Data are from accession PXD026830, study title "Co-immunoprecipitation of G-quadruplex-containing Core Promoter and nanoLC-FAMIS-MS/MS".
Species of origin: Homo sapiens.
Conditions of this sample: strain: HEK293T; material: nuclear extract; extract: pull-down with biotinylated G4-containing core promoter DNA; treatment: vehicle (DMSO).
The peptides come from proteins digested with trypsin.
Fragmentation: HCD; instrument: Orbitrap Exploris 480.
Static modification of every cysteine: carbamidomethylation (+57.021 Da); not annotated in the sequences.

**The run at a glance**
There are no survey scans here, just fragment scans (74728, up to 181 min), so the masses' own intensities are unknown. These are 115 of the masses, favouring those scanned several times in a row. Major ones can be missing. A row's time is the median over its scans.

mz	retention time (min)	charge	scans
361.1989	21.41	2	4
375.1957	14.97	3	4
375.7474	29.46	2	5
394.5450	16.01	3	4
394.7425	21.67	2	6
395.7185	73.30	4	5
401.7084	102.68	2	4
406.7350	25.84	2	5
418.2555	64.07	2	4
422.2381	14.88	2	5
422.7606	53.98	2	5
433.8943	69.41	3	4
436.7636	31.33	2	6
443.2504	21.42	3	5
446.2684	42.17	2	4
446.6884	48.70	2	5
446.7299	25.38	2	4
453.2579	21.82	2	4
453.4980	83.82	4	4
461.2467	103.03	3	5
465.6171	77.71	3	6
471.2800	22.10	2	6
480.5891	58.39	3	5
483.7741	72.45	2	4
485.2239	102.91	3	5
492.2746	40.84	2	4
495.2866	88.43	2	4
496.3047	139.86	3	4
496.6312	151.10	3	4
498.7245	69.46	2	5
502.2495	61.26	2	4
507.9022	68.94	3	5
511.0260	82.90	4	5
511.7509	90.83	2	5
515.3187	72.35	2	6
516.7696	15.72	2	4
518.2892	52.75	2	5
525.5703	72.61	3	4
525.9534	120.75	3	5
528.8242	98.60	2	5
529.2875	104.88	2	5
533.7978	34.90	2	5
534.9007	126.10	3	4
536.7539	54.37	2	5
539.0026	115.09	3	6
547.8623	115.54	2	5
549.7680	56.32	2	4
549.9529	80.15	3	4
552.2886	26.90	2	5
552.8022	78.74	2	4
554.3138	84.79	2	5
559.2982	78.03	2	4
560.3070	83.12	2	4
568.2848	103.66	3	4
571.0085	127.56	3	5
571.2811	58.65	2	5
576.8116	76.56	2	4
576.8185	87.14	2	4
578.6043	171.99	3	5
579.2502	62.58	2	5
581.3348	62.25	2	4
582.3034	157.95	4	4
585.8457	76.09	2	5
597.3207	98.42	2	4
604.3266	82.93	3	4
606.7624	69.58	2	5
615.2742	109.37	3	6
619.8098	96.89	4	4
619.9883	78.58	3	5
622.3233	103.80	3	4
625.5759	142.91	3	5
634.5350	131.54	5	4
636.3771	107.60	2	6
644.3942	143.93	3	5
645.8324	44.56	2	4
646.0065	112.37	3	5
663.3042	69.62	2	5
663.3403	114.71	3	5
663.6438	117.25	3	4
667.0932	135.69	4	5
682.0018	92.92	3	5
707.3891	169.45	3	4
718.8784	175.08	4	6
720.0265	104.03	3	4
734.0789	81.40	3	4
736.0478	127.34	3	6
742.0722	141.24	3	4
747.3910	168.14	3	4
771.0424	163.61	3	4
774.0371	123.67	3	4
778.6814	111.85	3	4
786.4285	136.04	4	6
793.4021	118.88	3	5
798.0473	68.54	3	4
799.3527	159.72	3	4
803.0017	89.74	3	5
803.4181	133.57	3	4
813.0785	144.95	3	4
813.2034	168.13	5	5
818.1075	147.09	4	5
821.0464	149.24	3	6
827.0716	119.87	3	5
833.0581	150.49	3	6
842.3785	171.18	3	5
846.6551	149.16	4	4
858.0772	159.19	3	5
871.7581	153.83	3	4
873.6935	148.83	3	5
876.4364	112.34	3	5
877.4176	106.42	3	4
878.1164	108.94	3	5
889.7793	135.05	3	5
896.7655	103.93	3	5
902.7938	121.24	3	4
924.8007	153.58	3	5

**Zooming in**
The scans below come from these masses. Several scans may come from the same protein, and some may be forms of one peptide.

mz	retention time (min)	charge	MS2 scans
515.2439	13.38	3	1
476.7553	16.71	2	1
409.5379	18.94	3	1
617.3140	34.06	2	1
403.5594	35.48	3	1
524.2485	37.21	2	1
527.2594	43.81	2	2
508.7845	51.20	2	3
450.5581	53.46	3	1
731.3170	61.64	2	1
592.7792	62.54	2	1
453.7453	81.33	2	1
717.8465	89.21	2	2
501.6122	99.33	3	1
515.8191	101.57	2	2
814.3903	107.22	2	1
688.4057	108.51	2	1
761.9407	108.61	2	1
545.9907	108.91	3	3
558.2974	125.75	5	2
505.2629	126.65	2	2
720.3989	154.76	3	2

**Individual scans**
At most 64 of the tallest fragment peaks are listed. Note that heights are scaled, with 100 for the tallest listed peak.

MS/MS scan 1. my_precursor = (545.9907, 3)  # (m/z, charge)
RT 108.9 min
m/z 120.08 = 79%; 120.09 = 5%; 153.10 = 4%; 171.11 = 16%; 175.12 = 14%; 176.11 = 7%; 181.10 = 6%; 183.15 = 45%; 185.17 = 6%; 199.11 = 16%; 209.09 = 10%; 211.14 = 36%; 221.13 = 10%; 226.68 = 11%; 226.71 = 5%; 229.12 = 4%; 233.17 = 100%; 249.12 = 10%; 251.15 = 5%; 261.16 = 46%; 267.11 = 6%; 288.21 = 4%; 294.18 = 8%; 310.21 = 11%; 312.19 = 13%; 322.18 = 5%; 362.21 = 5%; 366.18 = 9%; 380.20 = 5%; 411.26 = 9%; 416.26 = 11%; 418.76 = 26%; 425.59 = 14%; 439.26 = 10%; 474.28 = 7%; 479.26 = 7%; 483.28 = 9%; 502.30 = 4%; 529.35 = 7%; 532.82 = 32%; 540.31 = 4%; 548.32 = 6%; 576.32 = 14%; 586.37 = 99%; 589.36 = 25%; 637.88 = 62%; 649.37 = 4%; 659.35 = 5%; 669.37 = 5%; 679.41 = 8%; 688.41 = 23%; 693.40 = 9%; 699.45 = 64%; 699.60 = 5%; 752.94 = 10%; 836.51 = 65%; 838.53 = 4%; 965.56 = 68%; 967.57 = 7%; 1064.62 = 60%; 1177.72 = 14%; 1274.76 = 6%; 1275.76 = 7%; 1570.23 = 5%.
Sequence: IFTPIVEHLGLQIR
ID confidence: almost certain, 99%
Peak annotations: 120.08 is imm F | 171.11 is internal-LG | 175.12 is y1 | 181.10 is internal-TP-H2O | 183.15 is internal-PI-CO | 199.11 is internal-TP | 211.14 is internal-PI | 221.13 is internal-FT-CO | 229.12 is internal-VE | 233.17 is a2 | 249.12 is internal-FT | 251.15 is internal-HL | 261.16 is b2 | 267.11 is internal-EH | 288.21 is y2 | 294.18 is internal-TPI-H2O | 310.21 is internal-PIV | 312.19 is internal-TPI | 362.21 is b3 | 366.18 is internal-VEH | 380.20 is internal-EHL | 411.26 is internal-TPIV | 416.26 is y3 | 418.76 is y7^2 | 425.59 is y11^3 | 439.26 is internal-PIVE | 474.28 is y8-H2O^2 | 479.26 is internal-IVEH | 483.28 is y8^2 | 529.35 is y4 | 532.82 is y9^2 | 576.32 is internal-PIVEH | 586.37 is y5 | 589.36 is y10^2 | 637.88 is y11^2 | 679.41 is y12-H2O^2 | 688.41 is y12^2 | 699.45 is y6 | 752.94 is y13-H2O^2 | 836.51 is y7 | 965.56 is y8 | 1064.62 is y9 | 1177.72 is y10 | 1274.76 is y11 | 1275.76 is y11+i

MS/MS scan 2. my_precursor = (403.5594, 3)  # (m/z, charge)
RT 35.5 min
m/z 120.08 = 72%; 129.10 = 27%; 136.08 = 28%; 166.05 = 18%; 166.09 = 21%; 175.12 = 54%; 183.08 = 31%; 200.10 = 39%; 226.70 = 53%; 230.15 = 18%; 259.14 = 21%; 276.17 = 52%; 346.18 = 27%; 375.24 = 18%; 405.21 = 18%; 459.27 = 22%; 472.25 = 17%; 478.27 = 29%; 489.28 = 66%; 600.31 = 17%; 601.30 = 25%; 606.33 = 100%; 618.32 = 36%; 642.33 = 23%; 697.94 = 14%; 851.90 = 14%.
Sequence: TKFTIENVTR
ID confidence: almost certain, 99%
Peak annotations: 120.08 is imm F | 175.12 is y1 | 230.15 is b2 | 259.14 is y2-NH3 | 276.17 is y2 | 375.24 is y3 | 472.25 is y4-NH3 | 478.27 is b4 | 489.28 is y4 | 600.31 is y5-H2O | 601.30 is y5-NH3 | 618.32 is y5

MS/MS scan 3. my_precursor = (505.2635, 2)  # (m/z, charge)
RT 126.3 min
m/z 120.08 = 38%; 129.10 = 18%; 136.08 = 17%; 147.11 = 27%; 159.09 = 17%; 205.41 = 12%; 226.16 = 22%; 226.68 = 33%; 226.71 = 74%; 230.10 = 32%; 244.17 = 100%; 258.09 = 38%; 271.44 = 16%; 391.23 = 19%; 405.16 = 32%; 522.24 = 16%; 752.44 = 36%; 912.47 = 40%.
Sequence: PCFLTFPK
ID confidence: almost certain, 99%
Peak annotations: 120.08 is imm F | 129.10 is y1-H2O | 147.11 is y1 | 226.16 is y2-H2O | 230.10 is a2 | 244.17 is y2 | 258.09 is b2 | 391.23 is y3 | 405.16 is b3 | 522.24 is internal-CFLT | 752.44 is y6 | 912.47 is y7

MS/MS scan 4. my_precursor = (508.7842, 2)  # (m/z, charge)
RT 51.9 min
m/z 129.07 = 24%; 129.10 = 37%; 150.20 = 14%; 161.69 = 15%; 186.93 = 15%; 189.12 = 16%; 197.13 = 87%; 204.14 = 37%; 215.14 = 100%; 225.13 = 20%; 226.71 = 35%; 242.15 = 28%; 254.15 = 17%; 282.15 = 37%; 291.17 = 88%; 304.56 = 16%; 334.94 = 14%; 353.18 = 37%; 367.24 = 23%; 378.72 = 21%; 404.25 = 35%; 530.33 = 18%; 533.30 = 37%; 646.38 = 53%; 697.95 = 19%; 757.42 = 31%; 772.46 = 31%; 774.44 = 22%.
Sequence: EIQLEISGK
ID confidence: almost certain, 99%
Peak annotations: 129.10 is y1-H2O | 204.14 is y2 | 215.14 is a2 | 225.13 is b2-H2O | 242.15 is internal-IQ | 291.17 is y3 | 353.18 is b3-H2O | 378.72 is y7-H2O^2 | 404.25 is y4 | 533.30 is y5 | 646.38 is y6 | 757.42 is y7-NH3 | 774.44 is y7

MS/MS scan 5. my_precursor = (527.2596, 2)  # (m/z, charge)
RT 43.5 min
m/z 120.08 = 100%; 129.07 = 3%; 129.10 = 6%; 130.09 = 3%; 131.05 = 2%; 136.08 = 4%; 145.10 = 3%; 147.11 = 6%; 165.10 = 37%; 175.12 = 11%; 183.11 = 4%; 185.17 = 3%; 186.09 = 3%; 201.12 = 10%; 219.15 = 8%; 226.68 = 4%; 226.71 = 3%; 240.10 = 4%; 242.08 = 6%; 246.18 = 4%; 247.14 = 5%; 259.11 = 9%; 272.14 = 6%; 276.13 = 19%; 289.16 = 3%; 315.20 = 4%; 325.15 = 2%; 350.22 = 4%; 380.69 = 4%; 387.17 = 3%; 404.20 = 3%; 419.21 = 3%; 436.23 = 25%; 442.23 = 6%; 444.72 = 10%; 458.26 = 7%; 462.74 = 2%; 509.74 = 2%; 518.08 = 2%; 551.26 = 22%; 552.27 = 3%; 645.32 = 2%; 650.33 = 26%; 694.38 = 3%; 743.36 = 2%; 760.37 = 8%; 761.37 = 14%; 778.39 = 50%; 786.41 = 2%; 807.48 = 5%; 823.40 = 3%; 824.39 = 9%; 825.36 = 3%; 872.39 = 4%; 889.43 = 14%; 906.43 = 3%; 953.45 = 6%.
Sequence: FQQVDFNR
ID confidence: almost certain, 99%
Peak annotations: 120.08 is imm F | 175.12 is y1 | 259.11 is b2-NH3 | 272.14 is y2-NH3 | 276.13 is b2 | 289.16 is y2 | 380.69 is y6-H2O^2 | 387.17 is b3-NH3 | 404.20 is b3 | 419.21 is y3-NH3 | 436.23 is y3 | 444.72 is y7-H2O^2 | 551.26 is y4 | 650.33 is y5 | 760.37 is y6-H2O | 761.37 is y6-NH3 | 778.39 is y6 | 889.43 is y7-NH3

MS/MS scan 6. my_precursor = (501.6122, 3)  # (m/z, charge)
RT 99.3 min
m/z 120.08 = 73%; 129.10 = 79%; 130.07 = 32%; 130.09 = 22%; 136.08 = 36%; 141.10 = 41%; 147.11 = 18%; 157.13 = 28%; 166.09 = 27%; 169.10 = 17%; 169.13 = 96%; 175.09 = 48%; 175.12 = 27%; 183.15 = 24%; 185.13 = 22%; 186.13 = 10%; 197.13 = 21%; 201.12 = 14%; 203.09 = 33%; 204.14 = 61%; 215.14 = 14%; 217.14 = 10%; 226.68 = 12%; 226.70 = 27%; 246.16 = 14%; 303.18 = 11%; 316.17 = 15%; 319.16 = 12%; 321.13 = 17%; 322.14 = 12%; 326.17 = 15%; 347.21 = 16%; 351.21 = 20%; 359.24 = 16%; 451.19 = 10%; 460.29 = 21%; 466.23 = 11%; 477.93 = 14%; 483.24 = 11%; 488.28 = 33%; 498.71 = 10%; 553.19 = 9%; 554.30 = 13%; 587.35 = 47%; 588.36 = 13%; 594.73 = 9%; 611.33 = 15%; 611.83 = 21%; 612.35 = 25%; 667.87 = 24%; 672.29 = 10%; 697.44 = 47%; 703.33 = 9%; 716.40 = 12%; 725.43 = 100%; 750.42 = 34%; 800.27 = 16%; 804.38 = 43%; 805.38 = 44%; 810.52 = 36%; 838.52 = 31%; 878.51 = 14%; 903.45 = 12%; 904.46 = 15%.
Sequence: APLDLDKYVEIAR
ID confidence: almost certain, 99%
Peak annotations: 136.08 is imm Y | 141.10 is a2 | 169.10 is b2 | 175.12 is y1 | 246.16 is y2 | 326.17 is internal-PLD | 359.24 is y3 | 477.93 is y12^3 | 488.28 is y4 | 587.35 is y5 | 611.33 is y10^2 | 611.83 is y10^2+i | 667.87 is y11^2 | 716.40 is y12^2 | 750.42 is y6 | 878.51 is y7

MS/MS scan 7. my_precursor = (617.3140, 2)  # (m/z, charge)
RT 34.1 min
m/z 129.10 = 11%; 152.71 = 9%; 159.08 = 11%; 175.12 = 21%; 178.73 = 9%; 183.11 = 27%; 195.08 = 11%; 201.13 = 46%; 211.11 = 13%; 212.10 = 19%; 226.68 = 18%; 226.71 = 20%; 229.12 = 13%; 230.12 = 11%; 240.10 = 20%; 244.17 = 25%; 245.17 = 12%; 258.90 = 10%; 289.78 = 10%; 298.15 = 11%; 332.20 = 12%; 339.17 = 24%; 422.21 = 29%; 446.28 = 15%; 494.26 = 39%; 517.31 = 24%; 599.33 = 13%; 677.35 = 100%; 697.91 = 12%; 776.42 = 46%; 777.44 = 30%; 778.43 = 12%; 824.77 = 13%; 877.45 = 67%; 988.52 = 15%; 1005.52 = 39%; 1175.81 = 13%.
Sequence: EVQTVCAGLTR
ID confidence: almost certain, 99%
Peak annotations: 175.12 is y1 | 201.13 is a2 | 211.11 is b2-H2O | 212.10 is internal-QT-H2O | 229.12 is b2 | 230.12 is internal-QT | 339.17 is b3-H2O | 446.28 is y4 | 494.26 is y9-H2O^2 | 517.31 is y5 | 677.35 is y6 | 776.42 is y7 | 877.45 is y8 | 1005.52 is y9

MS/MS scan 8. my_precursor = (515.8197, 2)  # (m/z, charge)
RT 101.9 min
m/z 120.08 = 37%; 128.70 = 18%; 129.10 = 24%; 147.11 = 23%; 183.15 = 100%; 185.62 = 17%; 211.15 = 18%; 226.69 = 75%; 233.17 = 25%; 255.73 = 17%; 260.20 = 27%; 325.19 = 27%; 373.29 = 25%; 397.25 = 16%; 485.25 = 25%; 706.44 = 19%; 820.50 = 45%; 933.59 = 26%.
Sequence: PINFSVILK
ID confidence: almost certain, 99%
Peak annotations: 120.08 is imm F | 129.10 is y1-H2O | 147.11 is y1 | 183.15 is a2 | 211.15 is b2 | 260.20 is y2 | 325.19 is b3 | 373.29 is y3 | 820.50 is y7 | 933.59 is y8

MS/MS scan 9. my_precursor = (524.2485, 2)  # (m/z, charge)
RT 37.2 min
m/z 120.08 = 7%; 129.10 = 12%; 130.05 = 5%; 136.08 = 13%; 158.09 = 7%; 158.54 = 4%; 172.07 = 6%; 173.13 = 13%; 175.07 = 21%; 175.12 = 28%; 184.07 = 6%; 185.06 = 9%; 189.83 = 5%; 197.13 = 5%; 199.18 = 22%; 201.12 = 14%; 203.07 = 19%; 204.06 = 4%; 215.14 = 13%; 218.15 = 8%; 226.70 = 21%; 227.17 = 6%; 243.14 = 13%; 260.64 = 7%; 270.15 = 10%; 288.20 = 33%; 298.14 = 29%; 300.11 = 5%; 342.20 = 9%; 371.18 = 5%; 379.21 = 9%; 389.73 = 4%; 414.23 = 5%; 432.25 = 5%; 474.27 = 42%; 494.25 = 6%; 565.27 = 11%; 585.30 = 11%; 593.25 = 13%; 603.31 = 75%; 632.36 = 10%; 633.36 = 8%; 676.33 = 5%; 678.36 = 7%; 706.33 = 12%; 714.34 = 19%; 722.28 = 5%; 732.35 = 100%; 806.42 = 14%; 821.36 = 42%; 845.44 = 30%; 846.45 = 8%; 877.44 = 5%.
Sequence: DSLEEGELR
ID confidence: highly likely, 90%
Peak annotations: 158.09 is y1-NH3 | 173.13 is internal-SL-CO | 175.07 is a2 | 175.12 is y1 | 185.06 is b2-H2O | 201.12 is internal-SL | 203.07 is b2 | 215.14 is internal-LE-CO | 243.14 is internal-LE | 288.20 is y2 | 298.14 is b3-H2O | 474.27 is y4 | 585.30 is y5-H2O | 603.31 is y5 | 714.34 is y6-H2O | 732.35 is y6 | 845.44 is y7
Likely co-fragmented peptide: NGAQIADGFR/2 at m/z 524.76, with 172.07 is b2 | 379.21 is y3 | 565.27 is y5 | 678.36 is y6 | 806.42 is y7

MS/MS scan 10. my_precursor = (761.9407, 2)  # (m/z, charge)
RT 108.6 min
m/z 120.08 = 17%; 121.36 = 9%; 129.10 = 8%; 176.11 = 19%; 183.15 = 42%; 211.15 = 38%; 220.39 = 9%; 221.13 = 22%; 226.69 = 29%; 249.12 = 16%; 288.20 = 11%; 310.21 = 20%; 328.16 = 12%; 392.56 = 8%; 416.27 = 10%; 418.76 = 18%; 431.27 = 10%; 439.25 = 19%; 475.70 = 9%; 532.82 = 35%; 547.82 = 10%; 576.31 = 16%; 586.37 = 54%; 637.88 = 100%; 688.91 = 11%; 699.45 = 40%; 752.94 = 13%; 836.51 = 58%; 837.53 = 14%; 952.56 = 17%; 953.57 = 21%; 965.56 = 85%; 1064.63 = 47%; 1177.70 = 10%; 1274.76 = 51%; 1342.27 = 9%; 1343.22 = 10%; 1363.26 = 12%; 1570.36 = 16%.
Compared with scan 1, the neutral mass is about 113.08 Da lighter. The peaks in common include scan 1's y7, y7^2, y8, y9, y9^2, y10, y11 and y11^2. Moved by the same mass: scan 1's b3 to 249.12 (b2 here).
Sequence: FTPIVEHLGLQIR
ID confidence: almost certain, 99%
Peak annotations: 120.08 is imm F | 183.15 is internal-PI-CO | 211.15 is internal-PI | 221.13 is a2 | 249.12 is b2 | 288.20 is y2 | 310.21 is internal-PIV | 328.16 is b3-H2O | 416.27 is y3 | 418.76 is y7^2 | 532.82 is y9^2 | 586.37 is y5 | 637.88 is y11^2 | 699.45 is y6 | 752.94 is prec-H2O^2 | 836.51 is y7 | 965.56 is y8 | 1064.63 is y9 | 1177.70 is y10 | 1274.76 is y11

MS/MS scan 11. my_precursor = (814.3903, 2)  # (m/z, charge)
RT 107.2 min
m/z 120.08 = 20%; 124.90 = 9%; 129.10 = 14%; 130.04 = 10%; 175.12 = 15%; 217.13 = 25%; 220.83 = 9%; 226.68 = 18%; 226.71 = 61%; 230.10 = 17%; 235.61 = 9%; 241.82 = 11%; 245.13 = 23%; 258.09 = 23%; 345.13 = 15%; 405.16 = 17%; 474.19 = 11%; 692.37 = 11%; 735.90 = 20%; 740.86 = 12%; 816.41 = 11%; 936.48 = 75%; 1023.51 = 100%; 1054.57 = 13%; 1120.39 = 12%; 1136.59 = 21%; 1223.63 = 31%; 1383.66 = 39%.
Sequence: FPCSISPFSIESTR
ID confidence: almost certain, 99%
Peak annotations: 120.08 is imm F | 175.12 is y1 | 217.13 is a2 | 230.10 is internal-PC-CO | 245.13 is b2 | 258.09 is internal-PC | 405.16 is b3 | 474.19 is b4-H2O | 740.86 is y13^2 | 936.48 is y8 | 1023.51 is y9 | 1136.59 is y10 | 1223.63 is y11 | 1383.66 is y12

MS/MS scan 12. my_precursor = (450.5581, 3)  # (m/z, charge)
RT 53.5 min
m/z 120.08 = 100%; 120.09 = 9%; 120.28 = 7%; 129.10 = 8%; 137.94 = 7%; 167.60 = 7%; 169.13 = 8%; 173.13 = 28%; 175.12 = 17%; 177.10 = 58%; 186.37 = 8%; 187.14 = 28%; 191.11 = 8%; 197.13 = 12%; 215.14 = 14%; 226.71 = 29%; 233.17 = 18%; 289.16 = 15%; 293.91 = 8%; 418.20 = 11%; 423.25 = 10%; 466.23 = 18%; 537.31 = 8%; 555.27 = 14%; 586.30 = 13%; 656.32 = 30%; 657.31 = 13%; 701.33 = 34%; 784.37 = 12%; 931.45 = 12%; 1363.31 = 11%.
Sequence: GFTLFQTHENR
ID confidence: almost certain, 99%
Peak annotations: 120.08 is imm F | 175.12 is y1 | 177.10 is a2 | 187.14 is internal-TL-CO | 197.13 is internal-TL-H2O | 215.14 is internal-TL | 289.16 is y2 | 418.20 is y3 | 466.23 is y7^2 | 555.27 is y4 | 656.32 is y5 | 784.37 is y6 | 931.45 is y7

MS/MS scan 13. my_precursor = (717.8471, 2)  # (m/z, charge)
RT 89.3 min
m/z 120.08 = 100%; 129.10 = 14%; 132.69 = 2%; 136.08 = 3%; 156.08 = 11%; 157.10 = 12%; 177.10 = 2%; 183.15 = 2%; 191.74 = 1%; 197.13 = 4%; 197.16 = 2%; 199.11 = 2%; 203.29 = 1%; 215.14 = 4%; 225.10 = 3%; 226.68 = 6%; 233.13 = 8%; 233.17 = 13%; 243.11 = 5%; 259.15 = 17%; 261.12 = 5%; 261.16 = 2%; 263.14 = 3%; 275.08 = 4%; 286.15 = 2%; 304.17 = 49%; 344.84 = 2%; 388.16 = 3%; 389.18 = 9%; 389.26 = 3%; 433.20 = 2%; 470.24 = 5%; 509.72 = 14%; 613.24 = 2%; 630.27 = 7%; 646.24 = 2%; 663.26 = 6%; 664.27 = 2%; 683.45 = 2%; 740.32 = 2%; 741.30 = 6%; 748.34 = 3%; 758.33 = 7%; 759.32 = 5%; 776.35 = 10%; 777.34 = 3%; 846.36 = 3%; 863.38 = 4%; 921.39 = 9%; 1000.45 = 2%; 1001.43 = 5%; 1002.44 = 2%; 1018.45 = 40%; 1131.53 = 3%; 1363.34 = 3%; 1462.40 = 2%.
Sequence: MAAEAGDLSTALER
ID confidence: highly likely, 85%
Peak annotations: 286.15 is y2-H2O | 304.17 is y2 | 646.24 is b7 | 759.32 is b8 | 846.36 is b9 | 1000.45 is b11-H2O | 1018.45 is b11 | 1131.53 is b12

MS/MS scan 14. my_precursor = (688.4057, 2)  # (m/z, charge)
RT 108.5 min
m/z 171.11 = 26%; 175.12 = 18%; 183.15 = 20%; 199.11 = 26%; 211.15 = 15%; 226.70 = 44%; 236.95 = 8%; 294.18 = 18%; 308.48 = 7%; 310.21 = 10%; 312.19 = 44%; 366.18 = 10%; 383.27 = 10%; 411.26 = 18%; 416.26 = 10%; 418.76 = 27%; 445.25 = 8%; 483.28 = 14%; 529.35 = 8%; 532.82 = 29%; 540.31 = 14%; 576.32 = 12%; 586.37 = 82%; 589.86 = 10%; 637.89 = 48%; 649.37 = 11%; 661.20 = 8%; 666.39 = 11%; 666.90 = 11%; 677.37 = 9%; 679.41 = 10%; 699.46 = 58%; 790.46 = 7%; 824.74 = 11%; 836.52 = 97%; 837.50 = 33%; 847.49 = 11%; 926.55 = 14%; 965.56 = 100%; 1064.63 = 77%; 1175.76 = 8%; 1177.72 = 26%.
Compared with scan 10, the neutral mass is about 147.07 Da lighter. Recurring here: scan 10's y6, y7, y7^2, y8, y9, y9^2, y10 and y11^2.
Sequence: TPIVEHLGLQIR
ID confidence: almost certain, 99%
Peak annotations: 171.11 is a2 | 175.12 is y1 | 183.15 is internal-PI-CO | 199.11 is b2 | 211.15 is internal-PI | 294.18 is b3-H2O | 310.21 is internal-PIV | 312.19 is b3 | 366.18 is internal-VEH | 411.26 is b4 | 416.26 is y3 | 418.76 is y7^2 | 483.28 is y8^2 | 529.35 is y4 | 532.82 is y9^2 | 540.31 is b5 | 586.37 is y5 | 637.89 is y11^2 | 649.37 is a6 | 677.37 is b6 | 679.41 is prec-H2O^2 | 699.46 is y6 | 790.46 is b7 | 836.52 is y7 | 965.56 is y8 | 1064.63 is y9 | 1177.72 is y10

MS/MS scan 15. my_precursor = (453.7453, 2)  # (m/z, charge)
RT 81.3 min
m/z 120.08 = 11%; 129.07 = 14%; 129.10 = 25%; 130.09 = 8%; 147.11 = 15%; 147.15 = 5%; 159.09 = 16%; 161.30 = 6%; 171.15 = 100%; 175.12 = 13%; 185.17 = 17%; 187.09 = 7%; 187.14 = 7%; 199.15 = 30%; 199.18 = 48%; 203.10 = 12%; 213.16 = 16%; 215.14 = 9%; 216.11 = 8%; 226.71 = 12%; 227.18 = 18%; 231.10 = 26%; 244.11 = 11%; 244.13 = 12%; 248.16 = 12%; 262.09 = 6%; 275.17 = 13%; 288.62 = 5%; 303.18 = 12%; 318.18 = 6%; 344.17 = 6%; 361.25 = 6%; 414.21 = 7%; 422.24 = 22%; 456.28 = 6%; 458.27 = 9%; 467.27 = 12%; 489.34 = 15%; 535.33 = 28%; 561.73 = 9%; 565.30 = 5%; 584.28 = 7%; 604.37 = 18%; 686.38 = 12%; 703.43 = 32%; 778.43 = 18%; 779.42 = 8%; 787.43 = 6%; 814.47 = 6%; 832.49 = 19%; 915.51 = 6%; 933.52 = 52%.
Sequence: GAGWLFGAK
ID confidence: highly likely, 90%
Peak annotations: 120.08 is imm F | 129.07 is b2 | 129.10 is y1-H2O | 130.09 is y1-NH3 | 147.11 is y1 | 159.09 is imm W | 275.17 is y3 | 422.24 is y4 | 535.33 is y5 | 778.43 is y7

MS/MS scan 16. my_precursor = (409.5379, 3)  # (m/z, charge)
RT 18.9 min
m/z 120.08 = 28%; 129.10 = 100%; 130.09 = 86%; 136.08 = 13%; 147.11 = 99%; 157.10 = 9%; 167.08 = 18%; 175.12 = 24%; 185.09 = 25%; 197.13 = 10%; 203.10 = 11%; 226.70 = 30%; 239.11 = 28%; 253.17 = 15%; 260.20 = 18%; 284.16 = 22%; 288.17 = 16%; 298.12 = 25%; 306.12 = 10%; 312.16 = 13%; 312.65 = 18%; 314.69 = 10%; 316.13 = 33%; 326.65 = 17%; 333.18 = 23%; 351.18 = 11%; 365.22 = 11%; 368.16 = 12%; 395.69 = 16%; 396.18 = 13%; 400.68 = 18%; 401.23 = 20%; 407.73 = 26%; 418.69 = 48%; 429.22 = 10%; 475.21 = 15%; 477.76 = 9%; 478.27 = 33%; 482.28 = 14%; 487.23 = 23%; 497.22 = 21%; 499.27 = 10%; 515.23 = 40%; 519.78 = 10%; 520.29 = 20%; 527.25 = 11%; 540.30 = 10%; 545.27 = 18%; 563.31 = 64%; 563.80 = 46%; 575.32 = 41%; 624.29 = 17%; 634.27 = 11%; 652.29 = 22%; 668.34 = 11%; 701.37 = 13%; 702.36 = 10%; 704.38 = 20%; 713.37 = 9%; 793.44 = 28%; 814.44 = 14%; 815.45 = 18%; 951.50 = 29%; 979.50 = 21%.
Sequence: HTEFHPSMIK
ID confidence: almost certain, 99%
Peak annotations: 120.08 is imm F | 129.10 is y1-H2O | 130.09 is y1-NH3 | 147.11 is y1 | 239.11 is b2 | 260.20 is y2 | 288.17 is y5^2 | 298.12 is internal-PSM-H2O | 316.13 is internal-PSM | 326.65 is b5^2 | 368.16 is b3 | 418.69 is b7^2 | 475.21 is b8-H2O^2 | 478.27 is y4 | 487.23 is a4 | 497.22 is b4-H2O | 515.23 is b4 | 575.32 is y5 | 624.29 is a5 | 634.27 is b5-H2O | 652.29 is b5

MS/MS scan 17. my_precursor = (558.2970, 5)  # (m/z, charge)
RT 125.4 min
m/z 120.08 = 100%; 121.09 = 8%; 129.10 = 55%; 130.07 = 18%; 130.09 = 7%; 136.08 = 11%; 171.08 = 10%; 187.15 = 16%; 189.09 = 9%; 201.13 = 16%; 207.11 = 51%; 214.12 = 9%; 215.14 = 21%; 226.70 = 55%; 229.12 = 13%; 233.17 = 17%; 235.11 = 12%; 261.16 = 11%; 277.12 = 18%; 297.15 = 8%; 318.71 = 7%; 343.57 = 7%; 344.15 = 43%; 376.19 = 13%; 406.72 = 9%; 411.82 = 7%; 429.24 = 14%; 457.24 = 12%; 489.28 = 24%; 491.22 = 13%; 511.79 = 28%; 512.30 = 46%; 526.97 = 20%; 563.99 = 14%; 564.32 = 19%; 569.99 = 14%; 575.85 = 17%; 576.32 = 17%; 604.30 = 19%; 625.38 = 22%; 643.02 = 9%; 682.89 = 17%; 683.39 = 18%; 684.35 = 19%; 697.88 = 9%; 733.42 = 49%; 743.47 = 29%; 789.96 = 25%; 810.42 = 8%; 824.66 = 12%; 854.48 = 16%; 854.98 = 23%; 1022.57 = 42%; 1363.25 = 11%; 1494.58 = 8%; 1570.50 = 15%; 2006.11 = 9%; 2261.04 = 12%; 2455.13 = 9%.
Sequence: LDDLFLESFEITDVKPLKGDHLSR
ID confidence: almost certain, 99%
Peak annotations: 120.08 is imm F | 121.09 is imm F+i | 187.15 is internal-IT-CO | 201.13 is a2 | 207.11 is internal-SF-CO | 215.14 is internal-IT | 229.12 is b2 | 233.17 is internal-LF-CO | 235.11 is internal-SF | 261.16 is internal-LF | 277.12 is internal-FE | 344.15 is b3 | 376.19 is internal-DLF | 406.72 is y7^2 | 429.24 is a4 | 457.24 is b4 | 489.28 is y13^3 | 491.22 is internal-DDLF | 511.79 is y9^2 | 512.30 is y4 | 526.97 is y14^3 | 569.99 is y15^3 | 575.85 is y10^2 | 604.30 is b5 | 625.38 is y11^2 | 682.89 is y12^2 | 683.39 is y12^2+i | 684.35 is y6 | 733.42 is y13^2 | 789.96 is y14^2 | 854.48 is y15^2 | 854.98 is y15^2+i | 1022.57 is y9

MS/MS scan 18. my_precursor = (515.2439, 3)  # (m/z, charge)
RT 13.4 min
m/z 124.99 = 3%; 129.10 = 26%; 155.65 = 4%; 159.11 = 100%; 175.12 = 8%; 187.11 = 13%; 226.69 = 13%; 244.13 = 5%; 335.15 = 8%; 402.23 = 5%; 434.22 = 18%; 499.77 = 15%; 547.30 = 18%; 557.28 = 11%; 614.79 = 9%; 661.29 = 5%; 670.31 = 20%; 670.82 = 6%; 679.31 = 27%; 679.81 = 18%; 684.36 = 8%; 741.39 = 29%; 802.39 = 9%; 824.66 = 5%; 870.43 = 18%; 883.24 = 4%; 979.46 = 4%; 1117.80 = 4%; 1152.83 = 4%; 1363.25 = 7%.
Sequence: SVEDDKEGHLVCR
ID confidence: almost certain, 99%
Peak annotations: 159.11 is a2 | 175.12 is y1 | 187.11 is b2 | 244.13 is internal-DK | 335.15 is y2 | 434.22 is y3 | 499.77 is y8^2 | 547.30 is y4 | 557.28 is y9^2 | 614.79 is y10^2 | 670.31 is y11-H2O^2 | 679.31 is y11^2 | 684.36 is y5 | 741.39 is y6 | 870.43 is y7

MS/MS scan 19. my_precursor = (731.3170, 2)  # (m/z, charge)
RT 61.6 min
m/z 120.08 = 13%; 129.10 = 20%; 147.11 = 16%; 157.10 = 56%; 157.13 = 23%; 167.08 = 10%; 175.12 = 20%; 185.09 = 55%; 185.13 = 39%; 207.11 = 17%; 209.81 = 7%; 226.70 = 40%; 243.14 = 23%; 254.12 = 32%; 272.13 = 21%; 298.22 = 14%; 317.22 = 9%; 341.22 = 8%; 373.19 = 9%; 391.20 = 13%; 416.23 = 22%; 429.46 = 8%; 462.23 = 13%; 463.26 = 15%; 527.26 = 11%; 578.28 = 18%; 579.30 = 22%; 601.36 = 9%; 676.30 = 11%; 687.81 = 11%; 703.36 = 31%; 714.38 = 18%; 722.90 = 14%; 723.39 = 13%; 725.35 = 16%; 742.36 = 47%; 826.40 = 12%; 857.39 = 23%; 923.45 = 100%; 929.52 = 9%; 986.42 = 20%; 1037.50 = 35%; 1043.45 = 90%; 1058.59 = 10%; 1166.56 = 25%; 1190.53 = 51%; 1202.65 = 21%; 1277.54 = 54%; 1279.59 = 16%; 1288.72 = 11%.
Sequence: SPSFGEDYYGPSR
ID confidence: almost certain, 99%
Peak annotations: 120.08 is imm F | 157.10 is a2 | 167.08 is b2-H2O | 175.12 is y1 | 185.09 is b2 | 254.12 is b3-H2O | 272.13 is b3 | 416.23 is y4 | 579.30 is y5 | 687.81 is y12^2 | 742.36 is y6 | 857.39 is y7 | 986.42 is y8 | 1043.45 is y9 | 1190.53 is y10 | 1277.54 is y11

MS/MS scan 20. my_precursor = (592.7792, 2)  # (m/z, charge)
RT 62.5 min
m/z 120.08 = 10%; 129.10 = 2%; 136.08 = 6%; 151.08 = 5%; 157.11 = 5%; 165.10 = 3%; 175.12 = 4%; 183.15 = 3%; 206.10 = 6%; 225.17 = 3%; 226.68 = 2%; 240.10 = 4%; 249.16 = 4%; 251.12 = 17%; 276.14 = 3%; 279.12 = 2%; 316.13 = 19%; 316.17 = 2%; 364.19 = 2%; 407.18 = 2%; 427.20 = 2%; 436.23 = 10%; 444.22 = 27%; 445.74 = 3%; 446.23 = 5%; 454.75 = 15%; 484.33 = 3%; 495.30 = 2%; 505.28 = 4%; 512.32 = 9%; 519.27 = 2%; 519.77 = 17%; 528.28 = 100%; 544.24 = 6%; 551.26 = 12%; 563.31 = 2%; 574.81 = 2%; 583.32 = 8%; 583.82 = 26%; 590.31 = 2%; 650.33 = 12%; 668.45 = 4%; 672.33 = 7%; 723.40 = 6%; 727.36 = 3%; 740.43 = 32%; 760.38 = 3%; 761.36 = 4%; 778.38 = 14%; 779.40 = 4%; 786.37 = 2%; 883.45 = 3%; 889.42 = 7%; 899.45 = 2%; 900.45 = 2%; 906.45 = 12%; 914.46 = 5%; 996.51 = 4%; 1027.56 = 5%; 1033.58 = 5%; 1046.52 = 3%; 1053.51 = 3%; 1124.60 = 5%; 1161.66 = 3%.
Against scan 5, the neutral mass is about 131.04 Da heavier. Shared peaks include that scan's y1, y3, y4, y5 and y6. Moved by the same mass: that scan's b2 to 407.18 (b3 here).
Sequence: MFQQVDFNR
ID confidence: almost certain, 99%
Peak annotations: 120.08 is imm F | 157.11 is y1-H2O | 175.12 is y1 | 251.12 is a2 | 276.14 is y4^2 | 279.12 is b2 | 407.18 is b3 | 436.23 is y3 | 551.26 is y4 | 650.33 is y5 | 760.38 is y6-H2O | 761.36 is y6-NH3 | 778.38 is y6 | 889.42 is y7-NH3 | 906.45 is y7 | 1053.51 is y8

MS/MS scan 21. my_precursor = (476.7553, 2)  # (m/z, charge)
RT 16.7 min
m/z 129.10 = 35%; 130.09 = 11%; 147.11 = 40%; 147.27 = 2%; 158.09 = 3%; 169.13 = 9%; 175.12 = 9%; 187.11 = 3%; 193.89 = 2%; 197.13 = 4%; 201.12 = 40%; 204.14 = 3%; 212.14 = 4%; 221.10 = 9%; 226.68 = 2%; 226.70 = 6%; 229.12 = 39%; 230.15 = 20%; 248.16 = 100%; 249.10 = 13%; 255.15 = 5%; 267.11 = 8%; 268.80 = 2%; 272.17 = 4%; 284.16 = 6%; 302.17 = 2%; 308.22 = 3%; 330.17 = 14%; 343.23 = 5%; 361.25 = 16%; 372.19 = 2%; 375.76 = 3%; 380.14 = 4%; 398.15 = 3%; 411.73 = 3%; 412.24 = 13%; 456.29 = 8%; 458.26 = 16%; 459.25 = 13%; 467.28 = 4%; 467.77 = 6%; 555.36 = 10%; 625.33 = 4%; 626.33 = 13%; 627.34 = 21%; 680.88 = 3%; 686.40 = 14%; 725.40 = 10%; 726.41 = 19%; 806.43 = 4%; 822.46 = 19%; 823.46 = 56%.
Sequence: EHMVLAPR
ID confidence: almost certain, 99%
Peak annotations: 158.09 is y1-NH3 | 175.12 is y1 | 249.10 is b2-H2O | 255.15 is y2-NH3 | 267.11 is b2 | 272.17 is y2 | 380.14 is b3-H2O | 398.15 is b3 | 412.24 is y7^2 | 456.29 is y4 | 555.36 is y5 | 686.40 is y6 | 806.43 is y7-NH3 | 823.46 is y7

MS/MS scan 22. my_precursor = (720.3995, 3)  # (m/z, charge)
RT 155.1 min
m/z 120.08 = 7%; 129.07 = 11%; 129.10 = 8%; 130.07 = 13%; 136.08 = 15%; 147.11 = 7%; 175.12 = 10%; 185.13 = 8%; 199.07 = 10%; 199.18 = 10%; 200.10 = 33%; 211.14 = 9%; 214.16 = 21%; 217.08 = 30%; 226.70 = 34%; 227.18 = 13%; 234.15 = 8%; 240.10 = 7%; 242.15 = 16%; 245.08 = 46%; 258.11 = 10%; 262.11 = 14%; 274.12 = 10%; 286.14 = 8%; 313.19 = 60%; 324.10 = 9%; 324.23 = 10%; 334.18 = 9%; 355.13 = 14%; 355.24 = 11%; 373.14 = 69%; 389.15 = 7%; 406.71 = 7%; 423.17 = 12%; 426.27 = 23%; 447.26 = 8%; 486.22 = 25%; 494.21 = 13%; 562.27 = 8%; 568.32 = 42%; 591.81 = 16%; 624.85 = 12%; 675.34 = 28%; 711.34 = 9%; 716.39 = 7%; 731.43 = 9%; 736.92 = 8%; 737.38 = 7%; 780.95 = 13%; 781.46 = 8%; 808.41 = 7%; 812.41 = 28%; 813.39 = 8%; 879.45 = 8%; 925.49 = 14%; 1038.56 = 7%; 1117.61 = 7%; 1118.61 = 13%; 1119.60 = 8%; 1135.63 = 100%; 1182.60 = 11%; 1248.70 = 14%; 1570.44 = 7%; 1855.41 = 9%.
Sequence: DEQILAQLLPLLHGNVNGSK
ID confidence: almost certain, 99%
Peak annotations: 129.10 is y1-H2O | 147.11 is y1 | 185.13 is internal-LA | 199.18 is internal-IL-CO | 200.10 is internal-AQ | 211.14 is internal-LP | 214.16 is internal-QI-CO | 217.08 is a2 | 227.18 is internal-IL | 234.15 is y2 | 242.15 is internal-QI | 245.08 is b2 | 258.11 is internal-EQ | 313.19 is internal-LAQ | 355.13 is b3-H2O | 355.24 is internal-QIL | 373.14 is b3 | 406.71 is y8^2 | 426.27 is internal-QILA | 486.22 is b4 | 568.32 is y11^2 | 624.85 is y12^2 | 675.34 is y7 | 736.92 is y14-NH3^2 | 780.95 is y15^2 | 812.41 is y8 | 925.49 is y9 | 1038.56 is y10 | 1117.61 is y11-H2O | 1118.61 is y11-NH3 | 1135.63 is y11 | 1248.70 is y12

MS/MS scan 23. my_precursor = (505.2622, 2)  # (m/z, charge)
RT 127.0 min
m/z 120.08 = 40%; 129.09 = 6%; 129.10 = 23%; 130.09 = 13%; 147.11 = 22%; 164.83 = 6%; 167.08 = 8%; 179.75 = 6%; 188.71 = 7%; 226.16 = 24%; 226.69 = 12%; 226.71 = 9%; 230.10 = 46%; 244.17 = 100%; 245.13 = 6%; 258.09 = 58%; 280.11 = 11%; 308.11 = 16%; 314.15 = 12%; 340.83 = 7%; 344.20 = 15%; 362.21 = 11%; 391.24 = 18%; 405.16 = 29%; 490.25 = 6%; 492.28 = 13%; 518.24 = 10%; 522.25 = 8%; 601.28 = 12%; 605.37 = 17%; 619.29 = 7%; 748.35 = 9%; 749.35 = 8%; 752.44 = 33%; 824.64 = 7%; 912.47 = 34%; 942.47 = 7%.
Same precursor as scan 3. Shared peaks include scan 3's b2, b3, y1, y2, y3, y6 and y7.
Sequence: PCFLTFPK
ID confidence: almost certain, 99%
Peak annotations: 120.08 is imm F | 129.10 is y1-H2O | 130.09 is y1-NH3 | 147.11 is y1 | 226.16 is y2-H2O | 230.10 is a2 | 244.17 is y2 | 245.13 is internal-FP | 258.09 is b2 | 280.11 is internal-CF-CO | 308.11 is internal-CF | 344.20 is internal-FLT-H2O | 362.21 is internal-FLT | 391.24 is y3 | 405.16 is b3 | 490.25 is a4 | 492.28 is y4 | 518.24 is b4 | 601.28 is b5-H2O | 605.37 is y5 | 619.29 is b5 | 748.35 is b6-H2O | 752.44 is y6 | 912.47 is y7

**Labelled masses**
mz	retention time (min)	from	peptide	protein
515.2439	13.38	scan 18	SVEDDKEGHLVCR	CLK3
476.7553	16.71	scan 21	EHMVLAPR	CHAF1A
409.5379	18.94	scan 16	HTEFHPSMIK	KLF9
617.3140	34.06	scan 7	EVQTVCAGLTR	RSBN1
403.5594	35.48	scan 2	TKFTIENVTR	PNO1
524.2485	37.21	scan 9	DSLEEGELR	CDK11A (or a close relative)
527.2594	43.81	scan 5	FQQVDFNR	NOC2L
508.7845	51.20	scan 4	EIQLEISGK	NOC2L
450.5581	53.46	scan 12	GFTLFQTHENR	CLK3
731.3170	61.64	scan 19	SPSFGEDYYGPSR	CLK3
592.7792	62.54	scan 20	MFQQVDFNR	NOC2L
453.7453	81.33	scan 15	GAGWLFGAK	PPP6C
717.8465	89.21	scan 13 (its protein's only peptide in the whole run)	MAAEAGDLSTALER	TTC36 (rests on one peptide)
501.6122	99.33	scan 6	APLDLDKYVEIAR	PPP6C
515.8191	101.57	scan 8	PINFSVILK	NOC2L
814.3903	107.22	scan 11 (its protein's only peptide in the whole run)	FPCSISPFSIESTR	KLF12 (rests on one peptide)
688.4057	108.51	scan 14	TPIVEHLGLQIR	PNO1
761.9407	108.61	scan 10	FTPIVEHLGLQIR	PNO1
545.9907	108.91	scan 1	IFTPIVEHLGLQIR	PNO1
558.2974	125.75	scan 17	LDDLFLESFEITDVKPLKGDHLSR	PNO1
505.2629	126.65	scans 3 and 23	PCFLTFPK	NOC2L
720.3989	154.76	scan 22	DEQILAQLLPLLHGNVNGSK	CHAF1A

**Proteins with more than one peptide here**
- Scans 1, 2, 10, 14 and 17: 5 peptides of RNA-binding protein PNO1 (PNO1, Q9NRX1). These scans cover residues 95-108, 155-178 and 190-199 of its 252 residues.
- Scans 3, 4, 5, 8, 20 and 23: 5 peptides of Nucleolar complex protein 2 homolog (NOC2L, Q9Y3T9). These scans cover residues 282-289, 482-490, 499-507 and 629-637 of its 749 residues.
- Scans 6 and 15: 2 peptides of Serine/threonine-protein phosphatase 6 catalytic subunit (PPP6C, O00743). These scans cover residues 2-14 and 211-219 of its 305 residues.
- Scans 12, 18 and 19: 3 peptides of Dual specificity protein kinase CLK3 (CLK3, P49761). These scans cover residues 76-88, 135-147 and 370-380 of its 490 residues.
- Scans 21 and 22: 2 peptides of Chromatin assembly factor 1 subunit A (CHAF1A, Q13111). These scans cover residues 475-482 and 732-751 of its 956 residues.